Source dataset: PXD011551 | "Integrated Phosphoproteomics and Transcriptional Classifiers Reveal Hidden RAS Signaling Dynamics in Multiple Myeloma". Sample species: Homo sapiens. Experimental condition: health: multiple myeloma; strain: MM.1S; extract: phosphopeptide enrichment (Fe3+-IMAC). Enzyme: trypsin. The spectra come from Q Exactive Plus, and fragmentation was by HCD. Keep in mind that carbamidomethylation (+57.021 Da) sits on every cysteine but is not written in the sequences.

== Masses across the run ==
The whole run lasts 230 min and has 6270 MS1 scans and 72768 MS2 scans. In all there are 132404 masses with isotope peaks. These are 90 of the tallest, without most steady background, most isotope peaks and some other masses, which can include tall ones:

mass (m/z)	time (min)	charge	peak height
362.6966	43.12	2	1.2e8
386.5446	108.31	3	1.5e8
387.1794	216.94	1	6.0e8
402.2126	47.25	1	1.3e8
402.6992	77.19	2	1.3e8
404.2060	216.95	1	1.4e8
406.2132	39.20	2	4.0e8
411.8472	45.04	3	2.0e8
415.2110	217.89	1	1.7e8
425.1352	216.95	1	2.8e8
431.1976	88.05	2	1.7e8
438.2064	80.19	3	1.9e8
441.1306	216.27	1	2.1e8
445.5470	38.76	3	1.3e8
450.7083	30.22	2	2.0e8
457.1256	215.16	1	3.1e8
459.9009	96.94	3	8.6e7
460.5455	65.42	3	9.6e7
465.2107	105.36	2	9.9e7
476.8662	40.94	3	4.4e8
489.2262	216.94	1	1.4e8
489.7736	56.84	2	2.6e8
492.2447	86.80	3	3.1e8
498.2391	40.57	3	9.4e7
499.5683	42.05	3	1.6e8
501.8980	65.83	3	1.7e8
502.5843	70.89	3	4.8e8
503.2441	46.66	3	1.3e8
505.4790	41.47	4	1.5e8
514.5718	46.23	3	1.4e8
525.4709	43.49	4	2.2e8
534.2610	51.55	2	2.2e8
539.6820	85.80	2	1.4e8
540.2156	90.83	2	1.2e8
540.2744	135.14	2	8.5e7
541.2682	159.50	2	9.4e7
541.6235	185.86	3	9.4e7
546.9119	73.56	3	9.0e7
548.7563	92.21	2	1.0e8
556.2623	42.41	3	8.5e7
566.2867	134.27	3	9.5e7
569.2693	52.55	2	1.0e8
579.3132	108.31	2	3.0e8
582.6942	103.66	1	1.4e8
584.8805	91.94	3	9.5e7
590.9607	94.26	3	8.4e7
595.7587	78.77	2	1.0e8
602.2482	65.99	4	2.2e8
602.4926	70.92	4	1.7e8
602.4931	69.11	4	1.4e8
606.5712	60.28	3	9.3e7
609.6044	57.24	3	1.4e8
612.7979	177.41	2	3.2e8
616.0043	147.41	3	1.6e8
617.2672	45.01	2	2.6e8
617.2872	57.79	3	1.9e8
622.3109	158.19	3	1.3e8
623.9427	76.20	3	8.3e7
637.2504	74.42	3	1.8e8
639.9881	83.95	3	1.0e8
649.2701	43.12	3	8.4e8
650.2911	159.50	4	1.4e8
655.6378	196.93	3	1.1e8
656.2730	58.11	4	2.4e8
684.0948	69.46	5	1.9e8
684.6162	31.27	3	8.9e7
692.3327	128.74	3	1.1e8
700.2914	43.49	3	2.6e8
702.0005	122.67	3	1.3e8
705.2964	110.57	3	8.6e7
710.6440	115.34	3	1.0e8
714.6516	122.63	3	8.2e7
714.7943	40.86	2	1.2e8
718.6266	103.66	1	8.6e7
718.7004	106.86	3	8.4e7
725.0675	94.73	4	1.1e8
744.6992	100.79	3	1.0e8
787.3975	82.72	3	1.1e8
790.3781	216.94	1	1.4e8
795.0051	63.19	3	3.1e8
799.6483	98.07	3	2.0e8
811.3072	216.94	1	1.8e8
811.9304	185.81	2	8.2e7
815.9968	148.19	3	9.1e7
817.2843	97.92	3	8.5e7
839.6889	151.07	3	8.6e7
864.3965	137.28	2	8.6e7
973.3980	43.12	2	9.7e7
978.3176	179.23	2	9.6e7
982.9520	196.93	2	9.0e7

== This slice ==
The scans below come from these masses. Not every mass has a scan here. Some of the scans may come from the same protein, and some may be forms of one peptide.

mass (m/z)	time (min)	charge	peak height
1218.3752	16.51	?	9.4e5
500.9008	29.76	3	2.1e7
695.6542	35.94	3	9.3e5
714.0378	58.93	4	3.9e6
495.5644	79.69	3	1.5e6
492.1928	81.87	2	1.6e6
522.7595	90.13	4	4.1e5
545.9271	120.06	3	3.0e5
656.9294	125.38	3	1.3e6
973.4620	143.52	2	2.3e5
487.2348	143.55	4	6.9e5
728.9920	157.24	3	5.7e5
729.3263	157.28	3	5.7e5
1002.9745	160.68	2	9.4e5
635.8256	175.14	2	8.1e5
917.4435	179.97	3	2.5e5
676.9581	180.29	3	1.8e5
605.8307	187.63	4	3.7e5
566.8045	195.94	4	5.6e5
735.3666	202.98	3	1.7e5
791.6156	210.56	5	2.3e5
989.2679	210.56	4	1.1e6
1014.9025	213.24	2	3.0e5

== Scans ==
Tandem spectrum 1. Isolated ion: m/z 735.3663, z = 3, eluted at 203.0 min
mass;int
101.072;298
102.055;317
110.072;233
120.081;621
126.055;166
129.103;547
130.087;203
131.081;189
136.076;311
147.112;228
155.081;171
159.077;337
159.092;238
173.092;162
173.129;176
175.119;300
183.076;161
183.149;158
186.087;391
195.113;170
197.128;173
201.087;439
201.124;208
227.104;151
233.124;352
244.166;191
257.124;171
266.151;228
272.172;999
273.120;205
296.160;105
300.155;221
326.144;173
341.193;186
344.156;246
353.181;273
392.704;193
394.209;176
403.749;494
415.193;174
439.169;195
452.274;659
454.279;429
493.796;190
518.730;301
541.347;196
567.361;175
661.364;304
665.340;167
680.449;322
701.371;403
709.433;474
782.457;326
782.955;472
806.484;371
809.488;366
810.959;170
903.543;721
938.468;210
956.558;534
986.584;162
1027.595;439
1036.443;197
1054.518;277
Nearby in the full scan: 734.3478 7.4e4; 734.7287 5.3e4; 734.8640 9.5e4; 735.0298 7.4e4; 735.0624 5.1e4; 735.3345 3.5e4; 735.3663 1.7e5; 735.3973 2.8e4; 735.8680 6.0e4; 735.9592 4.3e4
Ion assignments: 147.112 is y1; 244.166 is y2; 701.371 is y7; 1036.443 is y10; 518.730 is y10(2+); 130.087 is y1-NH3; 392.704 is y8-H3PO4(2+); 938.468 is y10-H3PO4; 129.103 is a2; 102.055 is imm. E
Peptide call: GVIDLAEVEAVAPGT(ph)PTMGAPK picked at isotope +1, 60%
Source protein: Myotubularin-related protein 5 (SBF1, O95248), if the peptide is right

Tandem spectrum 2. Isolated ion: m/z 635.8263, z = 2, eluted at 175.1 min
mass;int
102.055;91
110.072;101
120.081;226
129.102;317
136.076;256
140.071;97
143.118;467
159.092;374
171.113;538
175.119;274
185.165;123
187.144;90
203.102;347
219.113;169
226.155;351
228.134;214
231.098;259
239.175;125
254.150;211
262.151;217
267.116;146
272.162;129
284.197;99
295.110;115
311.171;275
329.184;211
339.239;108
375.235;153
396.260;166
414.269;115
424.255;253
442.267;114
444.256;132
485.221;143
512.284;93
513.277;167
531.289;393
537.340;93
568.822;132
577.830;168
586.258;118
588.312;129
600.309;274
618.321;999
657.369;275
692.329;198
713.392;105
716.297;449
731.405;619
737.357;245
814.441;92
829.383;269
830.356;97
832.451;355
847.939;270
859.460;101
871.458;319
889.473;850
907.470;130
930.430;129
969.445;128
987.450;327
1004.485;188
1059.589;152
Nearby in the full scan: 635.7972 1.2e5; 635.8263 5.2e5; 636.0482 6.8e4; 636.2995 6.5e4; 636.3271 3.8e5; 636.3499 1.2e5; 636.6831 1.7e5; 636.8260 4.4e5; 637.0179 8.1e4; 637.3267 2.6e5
Ion assignments: 175.119 is y1; 262.151 is y2; 375.235 is y3; 716.297 is y6; 829.383 is y7; 930.430 is y8; 987.450 is y9; 171.113 is b2; 284.197 is b3; 442.267 is b5; 444.256 is y4-H3PO4; 531.289 is y5-H3PO4; 618.321 is y6-H3PO4; 731.405 is y7-H3PO4; 832.451 is y8-H3PO4; 889.473 is y9-H3PO4; 969.445 is y9-H2O; 485.221 is y9-H2O(2+); 1059.589 is y11-H3PO4; 424.255 is b5-H2O; 537.340 is b6-H2O; 143.118 is a2; 414.269 is a5; 228.134 is internal-GLG; 254.150 is internal-LGT-H2O; 272.162 is internal-LGT; 329.184 is internal-GLGT
Peptide call: LGLGTLSSS(ph)LSR, 95%
Source protein: Myotubularin-related protein 5 (SBF1, O95248)

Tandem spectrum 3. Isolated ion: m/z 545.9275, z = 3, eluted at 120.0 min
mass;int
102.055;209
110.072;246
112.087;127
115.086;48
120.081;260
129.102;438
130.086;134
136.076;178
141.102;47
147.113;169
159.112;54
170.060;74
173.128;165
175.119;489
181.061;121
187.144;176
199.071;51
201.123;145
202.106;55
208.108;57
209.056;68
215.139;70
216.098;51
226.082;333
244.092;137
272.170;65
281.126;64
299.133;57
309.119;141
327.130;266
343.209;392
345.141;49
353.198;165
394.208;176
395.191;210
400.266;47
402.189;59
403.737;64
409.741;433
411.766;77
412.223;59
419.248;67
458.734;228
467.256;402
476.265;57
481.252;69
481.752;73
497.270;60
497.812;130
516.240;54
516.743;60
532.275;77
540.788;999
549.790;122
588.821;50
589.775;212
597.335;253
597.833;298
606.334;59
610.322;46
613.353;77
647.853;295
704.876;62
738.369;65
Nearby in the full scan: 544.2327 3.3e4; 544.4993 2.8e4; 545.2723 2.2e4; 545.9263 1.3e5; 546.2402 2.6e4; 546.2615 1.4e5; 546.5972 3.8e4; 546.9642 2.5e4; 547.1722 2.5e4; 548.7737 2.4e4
Ion assignments: 175.119 is y1; 343.209 is y3; 402.189 is y6(2+); 458.734 is y7(2+); 516.240 is y8(2+); 589.775 is y9(2+); 244.092 is b2; 345.141 is b3; 412.223 is y4-H3PO4; 353.198 is y6-H3PO4(2+); 409.741 is y7-H3PO4(2+); 467.256 is y8-H3PO4(2+); 540.788 is y9-H3PO4(2+); 597.335 is y10-H3PO4(2+); 647.853 is y11-H3PO4(2+); 704.876 is y12-H3PO4(2+); 226.082 is b2-H2O; 327.130 is b3-H2O; 102.055 is a1; 216.098 is a2; 187.144 is internal-TL-CO; 215.139 is internal-TL; 110.072 is imm. H; 112.087 is imm. R-NH3; 120.081 is imm. F; 516.743 is y8(2+)+i; 597.833 is y10-H3PO4(2+)+i
Peptide call: ENTLFDIHRS(ph)PAR, 99%
Source protein: ATPase family AAA domain-containing protein 2B (ATAD2B, Q9ULI0)

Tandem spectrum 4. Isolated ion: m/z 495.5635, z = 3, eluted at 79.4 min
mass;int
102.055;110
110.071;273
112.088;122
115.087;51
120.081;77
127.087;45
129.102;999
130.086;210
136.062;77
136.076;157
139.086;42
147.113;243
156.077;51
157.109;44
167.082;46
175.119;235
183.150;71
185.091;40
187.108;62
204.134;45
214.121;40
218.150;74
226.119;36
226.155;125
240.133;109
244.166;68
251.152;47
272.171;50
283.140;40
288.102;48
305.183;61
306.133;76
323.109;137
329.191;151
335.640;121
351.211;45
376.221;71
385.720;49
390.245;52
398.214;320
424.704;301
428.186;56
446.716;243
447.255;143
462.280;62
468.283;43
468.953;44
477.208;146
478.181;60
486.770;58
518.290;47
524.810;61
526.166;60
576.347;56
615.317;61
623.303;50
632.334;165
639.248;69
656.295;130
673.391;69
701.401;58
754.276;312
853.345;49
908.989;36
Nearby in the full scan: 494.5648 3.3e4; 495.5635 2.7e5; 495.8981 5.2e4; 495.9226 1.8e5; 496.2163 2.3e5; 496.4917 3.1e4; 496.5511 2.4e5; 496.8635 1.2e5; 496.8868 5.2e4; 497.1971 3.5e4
Ion assignments: 147.113 is y1; 218.150 is y2; 305.183 is y3; 376.221 is y4; 447.255 is y5; 518.290 is y6; 632.334 is y7; 526.166 is b4; 639.248 is b5; 754.276 is b6; 853.345 is b7; 129.102 is y1-H2O; 130.086 is y1-NH3; 615.317 is y7-NH3; 428.186 is b4-H3PO4; 656.295 is b6-H3PO4; 214.121 is internal-AAA; 112.088 is imm. R-NH3
Peptide call: S(ph)RSDIDVNAAASAK, 50%; SRS(ph)DIDVNAAASAK, 50%
Same sequence; the site is what is uncertain.
Source protein: CLIP-associating protein 1 (CLASP1, Q7Z460)

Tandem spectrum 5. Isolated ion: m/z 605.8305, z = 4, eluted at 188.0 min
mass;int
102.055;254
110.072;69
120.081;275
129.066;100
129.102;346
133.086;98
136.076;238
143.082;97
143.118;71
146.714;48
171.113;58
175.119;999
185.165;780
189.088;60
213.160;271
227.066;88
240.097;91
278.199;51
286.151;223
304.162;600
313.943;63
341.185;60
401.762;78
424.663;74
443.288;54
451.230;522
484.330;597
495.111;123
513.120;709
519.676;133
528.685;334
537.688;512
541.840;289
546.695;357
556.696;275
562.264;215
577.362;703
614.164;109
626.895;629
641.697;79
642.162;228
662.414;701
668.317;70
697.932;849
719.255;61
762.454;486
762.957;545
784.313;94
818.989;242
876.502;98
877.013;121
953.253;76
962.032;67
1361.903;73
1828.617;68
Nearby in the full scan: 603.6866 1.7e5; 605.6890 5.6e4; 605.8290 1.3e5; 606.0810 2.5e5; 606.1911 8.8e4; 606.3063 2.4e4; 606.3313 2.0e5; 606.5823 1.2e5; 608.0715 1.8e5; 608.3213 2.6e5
Ion assignments: 175.119 is y1; 484.330 is y8(2+); 541.840 is y9(2+); 577.362 is y10(2+); 626.895 is y11(2+); 662.414 is y12(2+); 697.932 is y13(2+); 762.454 is y14(2+); 818.989 is y15(2+); 876.502 is y16(2+); 213.160 is b2; 784.313 is b7; 962.032 is y18-NH3(2+); 185.165 is a2; 143.082 is internal-AA; 143.118 is internal-AV-CO; 171.113 is internal-AV; 189.088 is internal-TS; 102.055 is imm. E; 762.957 is y14(2+)+i
Peptide call: VLS(ph)TSTDLEAAVADALKKPVRR, 40%; VLSTS(ph)TDLEAAVADALKKPVRR, 30%; VLST(ph)STDLEAAVADALKKPVRR, 20%; VLSTST(ph)DLEAAVADALKKPVRR, 5%
Same sequence; the site is what is uncertain.
Source protein: CLIP-associating protein 1 (CLASP1, Q7Z460)

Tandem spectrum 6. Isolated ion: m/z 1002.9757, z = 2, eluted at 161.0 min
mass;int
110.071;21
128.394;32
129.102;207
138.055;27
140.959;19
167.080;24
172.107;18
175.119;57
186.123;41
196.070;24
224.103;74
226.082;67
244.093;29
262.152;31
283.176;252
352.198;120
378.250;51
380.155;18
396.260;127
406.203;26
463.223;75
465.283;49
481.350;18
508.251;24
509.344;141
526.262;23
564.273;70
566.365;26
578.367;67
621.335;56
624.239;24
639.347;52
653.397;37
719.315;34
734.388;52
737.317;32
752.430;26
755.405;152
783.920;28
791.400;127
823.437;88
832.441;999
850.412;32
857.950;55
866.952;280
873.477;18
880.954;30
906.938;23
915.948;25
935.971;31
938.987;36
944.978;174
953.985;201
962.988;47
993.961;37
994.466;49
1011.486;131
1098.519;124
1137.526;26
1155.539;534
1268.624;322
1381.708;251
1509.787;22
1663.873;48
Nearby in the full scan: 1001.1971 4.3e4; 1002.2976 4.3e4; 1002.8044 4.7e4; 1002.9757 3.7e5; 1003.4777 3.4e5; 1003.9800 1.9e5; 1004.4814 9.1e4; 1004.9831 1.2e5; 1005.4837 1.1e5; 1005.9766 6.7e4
Ion assignments: 175.119 is y1; 262.152 is y2; 406.203 is y4; 463.223 is y5; 564.273 is y6; 734.388 is y8; 791.400 is y9; 1011.486 is y11; 1098.519 is y12; 1155.539 is y13; 1268.624 is y14; 1381.708 is y15; 1509.787 is y16; 755.405 is y16(2+); 783.920 is y17(2+); 1663.873 is y18; 832.441 is y18(2+); 915.948 is y19(2+); 624.239 is b6; 737.317 is b7; 850.412 is b8; 994.466 is b10; 1137.526 is y13-H2O; 823.437 is y18-H2O(2+); 866.952 is y19-H3PO4(2+); 906.938 is y19-H2O(2+); 244.093 is b3-H3PO4; 526.262 is b6-H3PO4; 639.347 is b7-H3PO4; 719.315 is b7-H2O; 752.430 is b8-H3PO4; 953.985 is parent-H3PO4(2+); 993.961 is parent-H2O(2+); 186.123 is internal-GK; 283.176 is internal-PGK; 396.260 is internal-PGKL; 509.344 is internal-PGKLL; 566.365 is internal-PGKLLG
Peptide call: SSS(ph)PGKLLGSGYGGLTGGSSR, 98%
Source protein: CLIP-associating protein 1 (CLASP1, Q7Z460)

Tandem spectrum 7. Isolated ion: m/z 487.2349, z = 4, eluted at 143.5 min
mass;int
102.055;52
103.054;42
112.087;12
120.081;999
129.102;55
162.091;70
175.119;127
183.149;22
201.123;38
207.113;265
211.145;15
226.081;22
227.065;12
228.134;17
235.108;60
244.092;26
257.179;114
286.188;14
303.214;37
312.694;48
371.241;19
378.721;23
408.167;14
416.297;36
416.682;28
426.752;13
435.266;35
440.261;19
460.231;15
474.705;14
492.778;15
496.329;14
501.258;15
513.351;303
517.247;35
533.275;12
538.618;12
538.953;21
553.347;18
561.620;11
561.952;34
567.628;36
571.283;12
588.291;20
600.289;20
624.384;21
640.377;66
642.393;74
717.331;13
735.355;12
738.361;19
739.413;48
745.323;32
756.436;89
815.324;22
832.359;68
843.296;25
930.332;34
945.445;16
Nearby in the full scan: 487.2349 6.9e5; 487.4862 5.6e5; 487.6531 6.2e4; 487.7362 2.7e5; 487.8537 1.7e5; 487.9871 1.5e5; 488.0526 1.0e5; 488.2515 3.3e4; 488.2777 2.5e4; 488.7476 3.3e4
Ion assignments: 175.119 is y1; 303.214 is y2; 416.297 is y3; 513.351 is y4; 257.179 is y4(2+); 642.393 is y5; 756.436 is y6; 378.721 is y6(2+); 435.266 is y7(2+); 492.778 is y8(2+); 571.283 is y13(3+); 600.289 is y14(3+); 235.108 is b2; 286.188 is y2-NH3; 496.329 is y4-NH3; 624.384 is y5-H2O; 312.694 is y5-H2O(2+); 739.413 is y6-NH3; 426.752 is y7-NH3(2+); 735.355 is b6-H3PO4; 815.324 is b6-H2O; 408.167 is b6-H2O(2+); 207.113 is a2; 183.149 is internal-PI-CO; 211.145 is internal-PI; 226.081 is internal-NE-H2O; 228.134 is internal-LN; 244.092 is internal-NE; 102.055 is imm. E; 112.087 is imm. R-NH3; 120.081 is imm. F
Peptide call: FSFRS(ph)QEDLNEPIKR, 90%; FS(ph)FRSQEDLNEPIKR, 10%
Same sequence; the site is what is uncertain.
Source protein: CLIP-associating protein 1 (CLASP1, Q7Z460)

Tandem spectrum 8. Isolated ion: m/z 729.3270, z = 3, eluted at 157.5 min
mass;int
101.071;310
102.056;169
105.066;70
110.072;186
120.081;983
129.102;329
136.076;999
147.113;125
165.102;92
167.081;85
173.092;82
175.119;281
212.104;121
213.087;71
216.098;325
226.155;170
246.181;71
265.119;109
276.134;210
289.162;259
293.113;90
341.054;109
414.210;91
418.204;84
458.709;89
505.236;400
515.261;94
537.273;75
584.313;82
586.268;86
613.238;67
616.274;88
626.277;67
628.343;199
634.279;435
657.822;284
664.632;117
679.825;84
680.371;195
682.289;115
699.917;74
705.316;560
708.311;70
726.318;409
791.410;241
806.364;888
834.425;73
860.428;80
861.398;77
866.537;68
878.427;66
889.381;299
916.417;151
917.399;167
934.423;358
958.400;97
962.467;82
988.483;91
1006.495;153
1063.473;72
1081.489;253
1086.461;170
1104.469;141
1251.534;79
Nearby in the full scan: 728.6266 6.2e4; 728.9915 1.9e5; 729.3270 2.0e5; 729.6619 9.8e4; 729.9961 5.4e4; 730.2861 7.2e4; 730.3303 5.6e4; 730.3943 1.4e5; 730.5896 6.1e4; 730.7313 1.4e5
Ion assignments: 175.119 is y1; 289.162 is y2; 418.204 is y3; 505.236 is y4; 634.279 is y5; 705.316 is y6; 806.364 is y7; 934.423 is y8; 1081.489 is y9; 613.238 is b5; 726.318 is b6; 889.381 is b7; 1104.469 is b9; 1251.534 is b10; 626.277 is b10(2+); 616.274 is y5-H2O; 916.417 is y8-H2O; 917.399 is y8-NH3; 458.709 is y8-H2O(2+); 1063.473 is y9-H2O; 414.210 is b4-H3PO4; 515.261 is b5-H3PO4; 628.343 is b6-H3PO4; 708.311 is b6-H2O; 791.410 is b7-H3PO4; 958.400 is b8-H2O; 1006.495 is b9-H3PO4; 1086.461 is b9-H2O; 173.092 is internal-TA; 216.098 is internal-SQ; 276.134 is internal-QF; 101.071 is imm. Q; 102.056 is imm. E; 120.081 is imm. F; 136.076 is imm. Y
Peptide call: RS(ph)TSTLYSQFQTAESENR picked at isotope +1, 40%; RSTS(ph)TLYSQFQTAESENR picked at isotope +1, 35%; RST(ph)STLYSQFQTAESENR picked at isotope +1, 20%
Same sequence; the site is what is uncertain.
Source protein: Myotubularin-related protein 5 (SBF1, O95248)

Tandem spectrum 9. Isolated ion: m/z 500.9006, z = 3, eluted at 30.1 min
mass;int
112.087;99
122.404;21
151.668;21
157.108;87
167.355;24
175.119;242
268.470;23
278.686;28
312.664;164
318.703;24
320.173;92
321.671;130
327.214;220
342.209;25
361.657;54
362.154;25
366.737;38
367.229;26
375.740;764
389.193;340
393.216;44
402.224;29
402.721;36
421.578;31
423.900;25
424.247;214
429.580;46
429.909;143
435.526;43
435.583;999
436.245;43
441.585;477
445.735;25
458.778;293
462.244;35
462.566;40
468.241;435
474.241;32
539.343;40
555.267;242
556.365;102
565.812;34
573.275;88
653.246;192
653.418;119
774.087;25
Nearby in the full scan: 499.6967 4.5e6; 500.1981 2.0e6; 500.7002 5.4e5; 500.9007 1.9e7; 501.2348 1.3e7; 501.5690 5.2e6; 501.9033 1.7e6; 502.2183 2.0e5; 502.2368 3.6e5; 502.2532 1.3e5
Ion assignments: none
Peptide call: no reliable match

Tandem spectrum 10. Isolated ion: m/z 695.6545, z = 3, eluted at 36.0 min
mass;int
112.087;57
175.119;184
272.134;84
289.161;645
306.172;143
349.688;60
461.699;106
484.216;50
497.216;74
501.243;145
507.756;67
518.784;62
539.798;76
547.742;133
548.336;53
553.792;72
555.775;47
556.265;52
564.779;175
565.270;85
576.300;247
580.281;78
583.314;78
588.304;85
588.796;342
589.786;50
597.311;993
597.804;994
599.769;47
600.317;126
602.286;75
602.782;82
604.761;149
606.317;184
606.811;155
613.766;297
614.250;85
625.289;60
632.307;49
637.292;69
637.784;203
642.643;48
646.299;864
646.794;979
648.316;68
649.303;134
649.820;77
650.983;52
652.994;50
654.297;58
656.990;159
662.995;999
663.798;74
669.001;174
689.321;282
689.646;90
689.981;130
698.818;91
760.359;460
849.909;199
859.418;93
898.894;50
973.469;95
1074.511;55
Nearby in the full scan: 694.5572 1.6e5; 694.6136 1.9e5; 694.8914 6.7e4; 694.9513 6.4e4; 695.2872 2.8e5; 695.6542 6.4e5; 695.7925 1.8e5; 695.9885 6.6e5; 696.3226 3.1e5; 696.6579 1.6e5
Ion assignments: 175.119 is y1; 289.161 is y2; 501.243 is y4; 602.286 is y5; 689.321 is y6; 760.359 is y7; 859.418 is y8; 973.469 is y9; 1074.511 is y10; 613.766 is b11(2+); 698.818 is b13(2+); 898.894 is b17(2+); 272.134 is y2-NH3; 484.216 is y4-NH3; 306.172 is b5-H3PO4(2+); 349.688 is b6-H3PO4(2+); 461.699 is b8-H2O(2+); 497.216 is b9-H2O(2+); 507.756 is b10-H3PO4(2+); 547.742 is b10-H2O(2+); 564.779 is b11-H3PO4(2+); 604.761 is b11-H2O(2+); 654.297 is b12-H2O(2+); 849.909 is b17-H3PO4(2+); 662.995 is parent-H3PO4(3+); 689.646 is parent-H2O(3+); 689.981 is parent-NH3(3+); 112.087 is imm. R-NH3
Peptide call: TRRQS(ph)SGSATNVASTPDNR, 65%; T(ph)RRQSSGSATNVASTPDNR, 25%; TRRQSS(ph)GSATNVASTPDNR, 5%
Same sequence; the site is what is uncertain.
Source protein: CLIP-associating protein 1 (CLASP1, Q7Z460)

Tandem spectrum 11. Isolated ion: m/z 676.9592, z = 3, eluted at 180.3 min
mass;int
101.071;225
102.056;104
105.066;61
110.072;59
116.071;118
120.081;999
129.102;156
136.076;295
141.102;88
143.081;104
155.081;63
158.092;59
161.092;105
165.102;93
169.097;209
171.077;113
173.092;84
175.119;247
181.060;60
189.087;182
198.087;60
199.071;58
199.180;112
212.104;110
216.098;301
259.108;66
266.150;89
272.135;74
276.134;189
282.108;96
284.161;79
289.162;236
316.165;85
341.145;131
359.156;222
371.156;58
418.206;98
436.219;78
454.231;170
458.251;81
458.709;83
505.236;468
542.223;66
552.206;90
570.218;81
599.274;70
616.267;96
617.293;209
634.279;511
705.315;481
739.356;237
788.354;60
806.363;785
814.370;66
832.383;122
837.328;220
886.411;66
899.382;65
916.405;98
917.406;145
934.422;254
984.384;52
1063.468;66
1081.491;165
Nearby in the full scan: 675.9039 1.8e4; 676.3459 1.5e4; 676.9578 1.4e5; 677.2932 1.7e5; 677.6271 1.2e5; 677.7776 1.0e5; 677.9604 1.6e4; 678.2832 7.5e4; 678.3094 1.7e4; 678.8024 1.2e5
Ion assignments: 175.119 is y1; 289.162 is y2; 418.206 is y3; 505.236 is y4; 634.279 is y5; 705.315 is y6; 806.363 is y7; 934.422 is y8; 1081.491 is y9; 189.087 is b2; 570.218 is b5; 158.092 is y1-NH3; 272.135 is y2-NH3; 616.267 is y5-H2O; 788.354 is y7-H2O; 916.405 is y8-H2O; 458.709 is y8-H2O(2+); 171.077 is b2-H2O; 359.156 is b4-H3PO4; 552.206 is b5-H2O; 161.092 is a2; 542.223 is a5; 155.081 is internal-TA-H2O; 173.092 is internal-TA; 198.087 is internal-SQ-H2O; 216.098 is internal-SQ; 276.134 is internal-QF; 101.071 is imm. Q; 102.056 is imm. E; 120.081 is imm. F; 136.076 is imm. Y
Peptide call: STS(ph)TLYSQFQTAESENR, 80%; STST(ph)LYSQFQTAESENR, 10%
Same sequence; the site is what is uncertain.
Source protein: Myotubularin-related protein 5 (SBF1, O95248)

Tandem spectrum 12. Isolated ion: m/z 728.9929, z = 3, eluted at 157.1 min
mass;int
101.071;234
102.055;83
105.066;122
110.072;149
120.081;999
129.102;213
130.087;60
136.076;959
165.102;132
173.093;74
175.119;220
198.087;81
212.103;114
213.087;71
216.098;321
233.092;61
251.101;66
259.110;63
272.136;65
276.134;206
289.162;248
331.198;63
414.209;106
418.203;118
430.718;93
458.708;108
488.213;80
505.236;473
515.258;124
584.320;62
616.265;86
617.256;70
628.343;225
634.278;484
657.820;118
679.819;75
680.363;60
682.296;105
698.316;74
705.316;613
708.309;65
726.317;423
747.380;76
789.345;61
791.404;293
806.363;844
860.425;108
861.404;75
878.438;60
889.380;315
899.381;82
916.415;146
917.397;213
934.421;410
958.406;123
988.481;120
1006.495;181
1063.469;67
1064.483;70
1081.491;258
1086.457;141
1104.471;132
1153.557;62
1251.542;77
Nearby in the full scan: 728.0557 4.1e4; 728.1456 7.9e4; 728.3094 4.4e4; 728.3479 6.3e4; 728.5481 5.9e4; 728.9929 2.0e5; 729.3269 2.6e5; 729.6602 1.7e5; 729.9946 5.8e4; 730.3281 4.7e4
Ion assignments: 175.119 is y1; 289.162 is y2; 418.203 is y3; 505.236 is y4; 634.278 is y5; 705.316 is y6; 806.363 is y7; 934.421 is y8; 1081.491 is y9; 726.317 is b6; 889.380 is b7; 1104.471 is b9; 1251.542 is b10; 272.136 is y2-NH3; 488.213 is y4-NH3; 616.265 is y5-H2O; 617.256 is y5-NH3; 916.415 is y8-H2O; 917.397 is y8-NH3; 458.708 is y8-H2O(2+); 414.209 is b4-H3PO4; 515.258 is b5-H3PO4; 628.343 is b6-H3PO4; 708.309 is b6-H2O; 791.404 is b7-H3PO4; 878.438 is b8-H3PO4; 958.406 is b8-H2O; 1006.495 is b9-H3PO4; 1086.457 is b9-H2O; 1153.557 is b10-H3PO4; 173.093 is internal-TA; 198.087 is internal-SQ-H2O; 216.098 is internal-SQ; 233.092 is internal-YS-H2O; 251.101 is internal-YS; 276.134 is internal-QF; 101.071 is imm. Q; 102.055 is imm. E; 120.081 is imm. F; 136.076 is imm. Y
Peptide call: RSTS(ph)TLYSQFQTAESENR, 45%; RS(ph)TSTLYSQFQTAESENR, 30%; RST(ph)STLYSQFQTAESENR, 20%
Same sequence; the site is what is uncertain.
Source protein: Myotubularin-related protein 5 (SBF1, O95248)

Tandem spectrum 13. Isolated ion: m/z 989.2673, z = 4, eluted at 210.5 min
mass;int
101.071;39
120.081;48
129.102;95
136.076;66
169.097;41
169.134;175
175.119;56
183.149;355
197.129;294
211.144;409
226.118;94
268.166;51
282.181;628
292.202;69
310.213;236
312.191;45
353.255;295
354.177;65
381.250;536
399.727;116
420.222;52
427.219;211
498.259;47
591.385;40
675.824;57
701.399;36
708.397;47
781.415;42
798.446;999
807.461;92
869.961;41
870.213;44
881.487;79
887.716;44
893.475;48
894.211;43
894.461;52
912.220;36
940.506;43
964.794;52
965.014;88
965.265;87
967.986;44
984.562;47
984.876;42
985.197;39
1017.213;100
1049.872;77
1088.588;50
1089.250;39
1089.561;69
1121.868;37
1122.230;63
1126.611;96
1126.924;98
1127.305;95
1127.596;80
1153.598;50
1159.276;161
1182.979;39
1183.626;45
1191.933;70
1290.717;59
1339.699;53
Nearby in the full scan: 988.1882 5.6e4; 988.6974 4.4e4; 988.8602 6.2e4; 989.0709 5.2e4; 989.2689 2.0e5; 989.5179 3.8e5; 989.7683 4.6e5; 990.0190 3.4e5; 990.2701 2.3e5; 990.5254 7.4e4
Ion assignments: 175.119 is y1; 420.222 is y4; 701.399 is y7; 798.446 is y8; 399.727 is y8(2+); 675.824 is y12(2+); 967.986 is y18(2+); 894.461 is y24(3+); 1049.872 is y28(3+); 1191.933 is y32(3+); 197.129 is b2; 310.213 is b3; 381.250 is b4; 591.385 is b6; 807.461 is b8; 781.415 is y8-NH3; 881.487 is y9-H3PO4; 292.202 is b3-H2O; 169.134 is a2; 353.255 is a4; 169.097 is internal-AP; 183.149 is internal-PL-CO; 211.144 is internal-PL; 226.118 is internal-PQ; 282.181 is internal-PLA; 312.191 is internal-PIT; 354.177 is internal-PQQ; 427.219 is internal-PITD; 101.071 is imm. Q
Peptide call: VPLAPITDPQQLQLS(ph)PLKGLSLVDKENT(ph)PPALSGTR, 85%
Source protein: Ribonucleoside-diphosphate reductase subunit M2 (RRM2, P31350)

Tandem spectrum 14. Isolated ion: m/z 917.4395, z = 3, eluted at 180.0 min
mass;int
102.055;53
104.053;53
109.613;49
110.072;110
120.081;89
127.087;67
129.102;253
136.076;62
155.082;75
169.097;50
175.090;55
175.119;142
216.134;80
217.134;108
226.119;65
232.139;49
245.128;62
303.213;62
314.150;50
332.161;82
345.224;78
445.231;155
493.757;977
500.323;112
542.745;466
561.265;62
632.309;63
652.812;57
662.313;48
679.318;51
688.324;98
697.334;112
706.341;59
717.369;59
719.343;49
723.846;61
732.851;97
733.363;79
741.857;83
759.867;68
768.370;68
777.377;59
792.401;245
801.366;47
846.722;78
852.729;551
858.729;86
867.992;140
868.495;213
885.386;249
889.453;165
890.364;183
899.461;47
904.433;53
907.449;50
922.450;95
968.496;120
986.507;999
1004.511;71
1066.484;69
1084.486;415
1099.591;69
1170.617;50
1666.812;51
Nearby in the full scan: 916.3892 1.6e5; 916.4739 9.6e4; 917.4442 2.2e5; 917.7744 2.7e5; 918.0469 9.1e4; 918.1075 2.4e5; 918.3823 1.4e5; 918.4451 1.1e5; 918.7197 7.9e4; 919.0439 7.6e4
Ion assignments: 175.119 is y1; 232.139 is y2; 345.224 is y3; 890.364 is y8; 1084.486 is y10; 542.745 is y10(2+); 216.134 is b2; 922.450 is b10; 706.341 is b15(2+); 741.857 is b16(2+); 777.377 is b17(2+); 1666.812 is b18; 792.401 is y8-H3PO4; 889.453 is y9-H3PO4; 445.231 is y9-H3PO4(2+); 986.507 is y10-H3PO4; 1066.484 is y10-H2O; 493.757 is y10-H3PO4(2+); 1099.591 is y11-H3PO4; 1170.617 is y12-H3PO4; 904.433 is b10-H2O; 662.313 is b14-NH3(2+); 697.334 is b15-H2O(2+); 732.851 is b16-H2O(2+); 768.370 is b17-H2O(2+); 127.087 is internal-PG-CO; 155.082 is internal-PG; 217.134 is internal-PF-CO; 245.128 is internal-PF; 314.150 is internal-PFS-H2O; 332.161 is internal-PFS; 561.265 is internal-PFSSAA; 120.081 is imm. F; 136.076 is imm. Y
Peptide call: SKVSSSSGTTPFSSAAALPPGSYAS(ph)LGR, 50%; SKVSSSSGTTPFSSAAALPPGS(ph)YASLGR, 35%
Same sequence; the site is what is uncertain.
Source protein: CLIP-associating protein 1 (CLASP1, Q7Z460)

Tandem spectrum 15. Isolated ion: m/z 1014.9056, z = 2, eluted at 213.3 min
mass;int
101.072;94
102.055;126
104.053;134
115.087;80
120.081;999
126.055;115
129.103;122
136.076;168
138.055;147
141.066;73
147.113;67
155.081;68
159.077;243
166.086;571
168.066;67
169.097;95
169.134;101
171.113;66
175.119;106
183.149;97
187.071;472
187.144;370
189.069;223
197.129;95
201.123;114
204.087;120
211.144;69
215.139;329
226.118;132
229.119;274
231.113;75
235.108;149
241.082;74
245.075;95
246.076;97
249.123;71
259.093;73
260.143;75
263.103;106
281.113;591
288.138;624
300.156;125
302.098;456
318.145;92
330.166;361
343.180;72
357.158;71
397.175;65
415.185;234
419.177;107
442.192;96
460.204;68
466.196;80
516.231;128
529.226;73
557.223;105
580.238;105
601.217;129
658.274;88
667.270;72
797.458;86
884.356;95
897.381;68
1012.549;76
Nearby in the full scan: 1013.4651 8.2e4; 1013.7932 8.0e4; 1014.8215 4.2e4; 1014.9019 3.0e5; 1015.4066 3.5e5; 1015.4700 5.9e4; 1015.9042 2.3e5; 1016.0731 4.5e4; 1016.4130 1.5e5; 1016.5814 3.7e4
Ion assignments: 166.086 is y1; 281.113 is y2; 189.069 is b2; 288.138 is b3; 419.177 is b4; 263.103 is y2-H2O; 260.143 is a3; 300.156 is internal-LDA; 302.098 is internal-DAD; 330.166 is internal-TLD; 415.185 is internal-LDAD; 442.192 is internal-PTEN; 529.226 is internal-PTENS; 102.055 is imm. E; 104.053 is imm. M; 120.081 is imm. F
Peptide call: MGVMSS(ph)PTENSFTLDADF, 55%; MGVMSSPT(ph)ENSFTLDADF, 10%; MGVMSSPTENS(ph)FTLDADF, 10%; MGVMS(ph)SPTENSFTLDADF, 5%
Same sequence; the site is what is uncertain.
Source protein: Ribonucleoside-diphosphate reductase subunit M2 (RRM2, P31350)

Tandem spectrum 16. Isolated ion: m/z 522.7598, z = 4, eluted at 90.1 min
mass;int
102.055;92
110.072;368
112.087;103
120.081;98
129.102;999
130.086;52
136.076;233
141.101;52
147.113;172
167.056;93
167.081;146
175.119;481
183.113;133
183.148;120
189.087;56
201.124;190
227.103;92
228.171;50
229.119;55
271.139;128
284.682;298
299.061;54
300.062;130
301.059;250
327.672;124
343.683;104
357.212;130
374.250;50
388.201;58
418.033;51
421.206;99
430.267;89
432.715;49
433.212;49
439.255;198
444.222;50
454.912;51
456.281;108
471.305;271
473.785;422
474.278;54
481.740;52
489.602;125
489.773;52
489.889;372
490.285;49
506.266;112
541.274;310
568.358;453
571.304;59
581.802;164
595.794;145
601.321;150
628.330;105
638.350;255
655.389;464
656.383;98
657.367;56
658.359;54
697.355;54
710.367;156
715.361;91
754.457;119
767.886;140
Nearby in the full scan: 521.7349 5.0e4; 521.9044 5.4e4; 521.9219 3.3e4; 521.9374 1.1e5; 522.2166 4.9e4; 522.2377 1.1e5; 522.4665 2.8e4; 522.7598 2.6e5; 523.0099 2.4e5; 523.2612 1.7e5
Ion assignments: 175.119 is y1; 374.250 is y3; 471.305 is y4; 568.358 is y5; 284.682 is y5(2+); 655.389 is y6; 754.457 is y7; 489.773 is y9(2+); 228.171 is b2; 357.212 is b3; 456.281 is b4; 571.304 is b5; 628.330 is b6; 715.361 is b7; 581.802 is y11-H3PO4(2+); 710.367 is y14-H3PO4(2+); 767.886 is y15-H3PO4(2+); 439.255 is b4-NH3; 697.355 is b7-H2O; 183.113 is internal-SL-H2O; 201.124 is internal-SL; 229.119 is internal-VE; 102.055 is imm. E; 110.072 is imm. H; 112.087 is imm. R-NH3
Peptide call: KVEVDGSLS(ph)DSHVSPPAKR, 80%; KVEVDGSLSDS(ph)HVSPPAKR, 15%
Same sequence; the site is what is uncertain.
Source protein: ATPase family AAA domain-containing protein 2B (ATAD2B, Q9ULI0)

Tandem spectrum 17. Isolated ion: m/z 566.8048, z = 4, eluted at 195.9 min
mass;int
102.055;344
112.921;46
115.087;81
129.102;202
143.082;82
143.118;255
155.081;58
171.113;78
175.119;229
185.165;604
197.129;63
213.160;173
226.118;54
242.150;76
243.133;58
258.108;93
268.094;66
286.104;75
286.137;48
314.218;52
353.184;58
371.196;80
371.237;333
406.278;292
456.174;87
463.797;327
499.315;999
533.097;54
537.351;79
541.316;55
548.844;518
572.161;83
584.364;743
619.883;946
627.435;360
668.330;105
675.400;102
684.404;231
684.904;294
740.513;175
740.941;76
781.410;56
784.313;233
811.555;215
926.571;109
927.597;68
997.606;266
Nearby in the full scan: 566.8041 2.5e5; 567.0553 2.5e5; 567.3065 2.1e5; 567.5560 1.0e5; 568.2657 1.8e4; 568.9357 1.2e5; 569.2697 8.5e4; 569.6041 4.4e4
Ion assignments: 175.119 is y1; 371.237 is y3; 627.435 is y5; 314.218 is y5(2+); 740.513 is y6; 811.555 is y7; 406.278 is y7(2+); 926.571 is y8; 463.797 is y8(2+); 997.606 is y9; 499.315 is y9(2+); 548.844 is y10(2+); 584.364 is y11(2+); 619.883 is y12(2+); 684.404 is y13(2+); 740.941 is y14(2+); 213.160 is b2; 784.313 is b7; 675.400 is y13-H2O(2+); 185.165 is a2; 115.087 is internal-AA-CO; 143.082 is internal-AA; 143.118 is internal-AV-CO; 171.113 is internal-AV; 197.129 is internal-PV; 242.150 is internal-AAV; 243.133 is internal-LE; 258.108 is internal-ADA; 102.055 is imm. E; 684.904 is y13(2+)+i
Peptide call: VLSTS(ph)TDLEAAVADALKKPVR, 35%; VLS(ph)TSTDLEAAVADALKKPVR, 35%; VLST(ph)STDLEAAVADALKKPVR, 20%; VLSTST(ph)DLEAAVADALKKPVR, 10%
Same sequence; the site is what is uncertain.
Source protein: CLIP-associating protein 1 (CLASP1, Q7Z460)

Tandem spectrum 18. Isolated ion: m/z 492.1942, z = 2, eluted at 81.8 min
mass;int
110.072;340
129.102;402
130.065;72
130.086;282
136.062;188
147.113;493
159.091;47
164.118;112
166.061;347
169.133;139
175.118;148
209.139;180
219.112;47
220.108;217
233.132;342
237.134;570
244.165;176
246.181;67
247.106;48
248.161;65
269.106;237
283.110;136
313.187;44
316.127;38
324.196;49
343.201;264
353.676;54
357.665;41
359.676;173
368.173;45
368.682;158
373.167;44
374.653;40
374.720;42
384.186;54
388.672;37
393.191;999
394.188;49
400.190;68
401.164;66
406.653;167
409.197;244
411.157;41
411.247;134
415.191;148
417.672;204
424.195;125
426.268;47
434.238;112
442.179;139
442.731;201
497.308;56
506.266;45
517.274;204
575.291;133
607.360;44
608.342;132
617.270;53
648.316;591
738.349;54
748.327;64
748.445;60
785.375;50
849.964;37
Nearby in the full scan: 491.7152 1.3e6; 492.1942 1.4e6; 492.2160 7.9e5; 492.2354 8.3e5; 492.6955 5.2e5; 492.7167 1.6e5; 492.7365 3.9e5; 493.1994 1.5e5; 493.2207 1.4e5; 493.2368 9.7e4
Ion assignments: none
Peptide call: no peptide assigned

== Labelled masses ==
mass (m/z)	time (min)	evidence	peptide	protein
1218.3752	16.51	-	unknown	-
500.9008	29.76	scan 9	unknown	-
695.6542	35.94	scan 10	TRRQS(ph)SGSATNVASTPDNR (site uncertain)	CLASP1
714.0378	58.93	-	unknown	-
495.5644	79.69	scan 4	S(ph)RSDIDVNAAASAK (site uncertain)	CLASP1
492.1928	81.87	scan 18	unknown	-
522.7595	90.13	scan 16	KVEVDGSLS(ph)DSHVSPPAKR (site uncertain)	ATAD2B
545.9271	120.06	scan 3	ENTLFDIHRS(ph)PAR	ATAD2B
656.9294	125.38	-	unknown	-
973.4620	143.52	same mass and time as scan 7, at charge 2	FSFRS(ph)QEDLNEPIKR (site uncertain)	CLASP1
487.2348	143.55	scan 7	FSFRS(ph)QEDLNEPIKR (site uncertain)	CLASP1
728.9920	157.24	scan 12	RSTS(ph)TLYSQFQTAESENR (site uncertain)	SBF1
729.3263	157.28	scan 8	RS(ph)TSTLYSQFQTAESENR picked at isotope +1 (site uncertain)	SBF1
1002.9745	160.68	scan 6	SSS(ph)PGKLLGSGYGGLTGGSSR	CLASP1
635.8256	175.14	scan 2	LGLGTLSSS(ph)LSR	SBF1
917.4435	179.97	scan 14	SKVSSSSGTTPFSSAAALPPGSYAS(ph)LGR (site uncertain)	CLASP1
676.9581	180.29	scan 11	STS(ph)TLYSQFQTAESENR (site uncertain)	SBF1
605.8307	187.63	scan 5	VLS(ph)TSTDLEAAVADALKKPVRR (site uncertain)	CLASP1
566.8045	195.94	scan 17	VLSTS(ph)TDLEAAVADALKKPVR (site uncertain)	CLASP1
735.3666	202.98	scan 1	GVIDLAEVEAVAPGT(ph)PTMGAPK picked at isotope +1 (uncertain)	SBF1, if the peptide is right
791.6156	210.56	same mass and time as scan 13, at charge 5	VPLAPITDPQQLQLS(ph)PLKGLSLVDKENT(ph)PPALSGTR	RRM2
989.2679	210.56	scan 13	VPLAPITDPQQLQLS(ph)PLKGLSLVDKENT(ph)PPALSGTR	RRM2
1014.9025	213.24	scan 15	MGVMSS(ph)PTENSFTLDADF (site uncertain)	RRM2

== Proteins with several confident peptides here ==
- Scans 2, 8, 11 and 12: 3 peptides of Myotubularin-related protein 5 (SBF1, O95248). These scans cover residues 1134-1145 and 1746-1763 of its 1868 residues. Scan 1 may belong here too.
- Scans 3 and 16: 2 peptides of ATPase family AAA domain-containing protein 2B (ATAD2B, Q9ULI0). These scans cover residues 73-91 and 309-321 of its 1458 residues.
- Scans 4, 5, 6, 7, 10, 14 and 17: 7 peptides of CLIP-associating protein 1 (CLASP1, Q7Z460). These scans cover residues 598-639, 642-660, 686-706, 793-814 and 1192-1206 of its 1538 residues.
- Scans 13 and 15: 2 peptides of Ribonucleoside-diphosphate reductase subunit M2 (RRM2, P31350). These scans cover residues 6-41 and 372-389 of its 389 residues.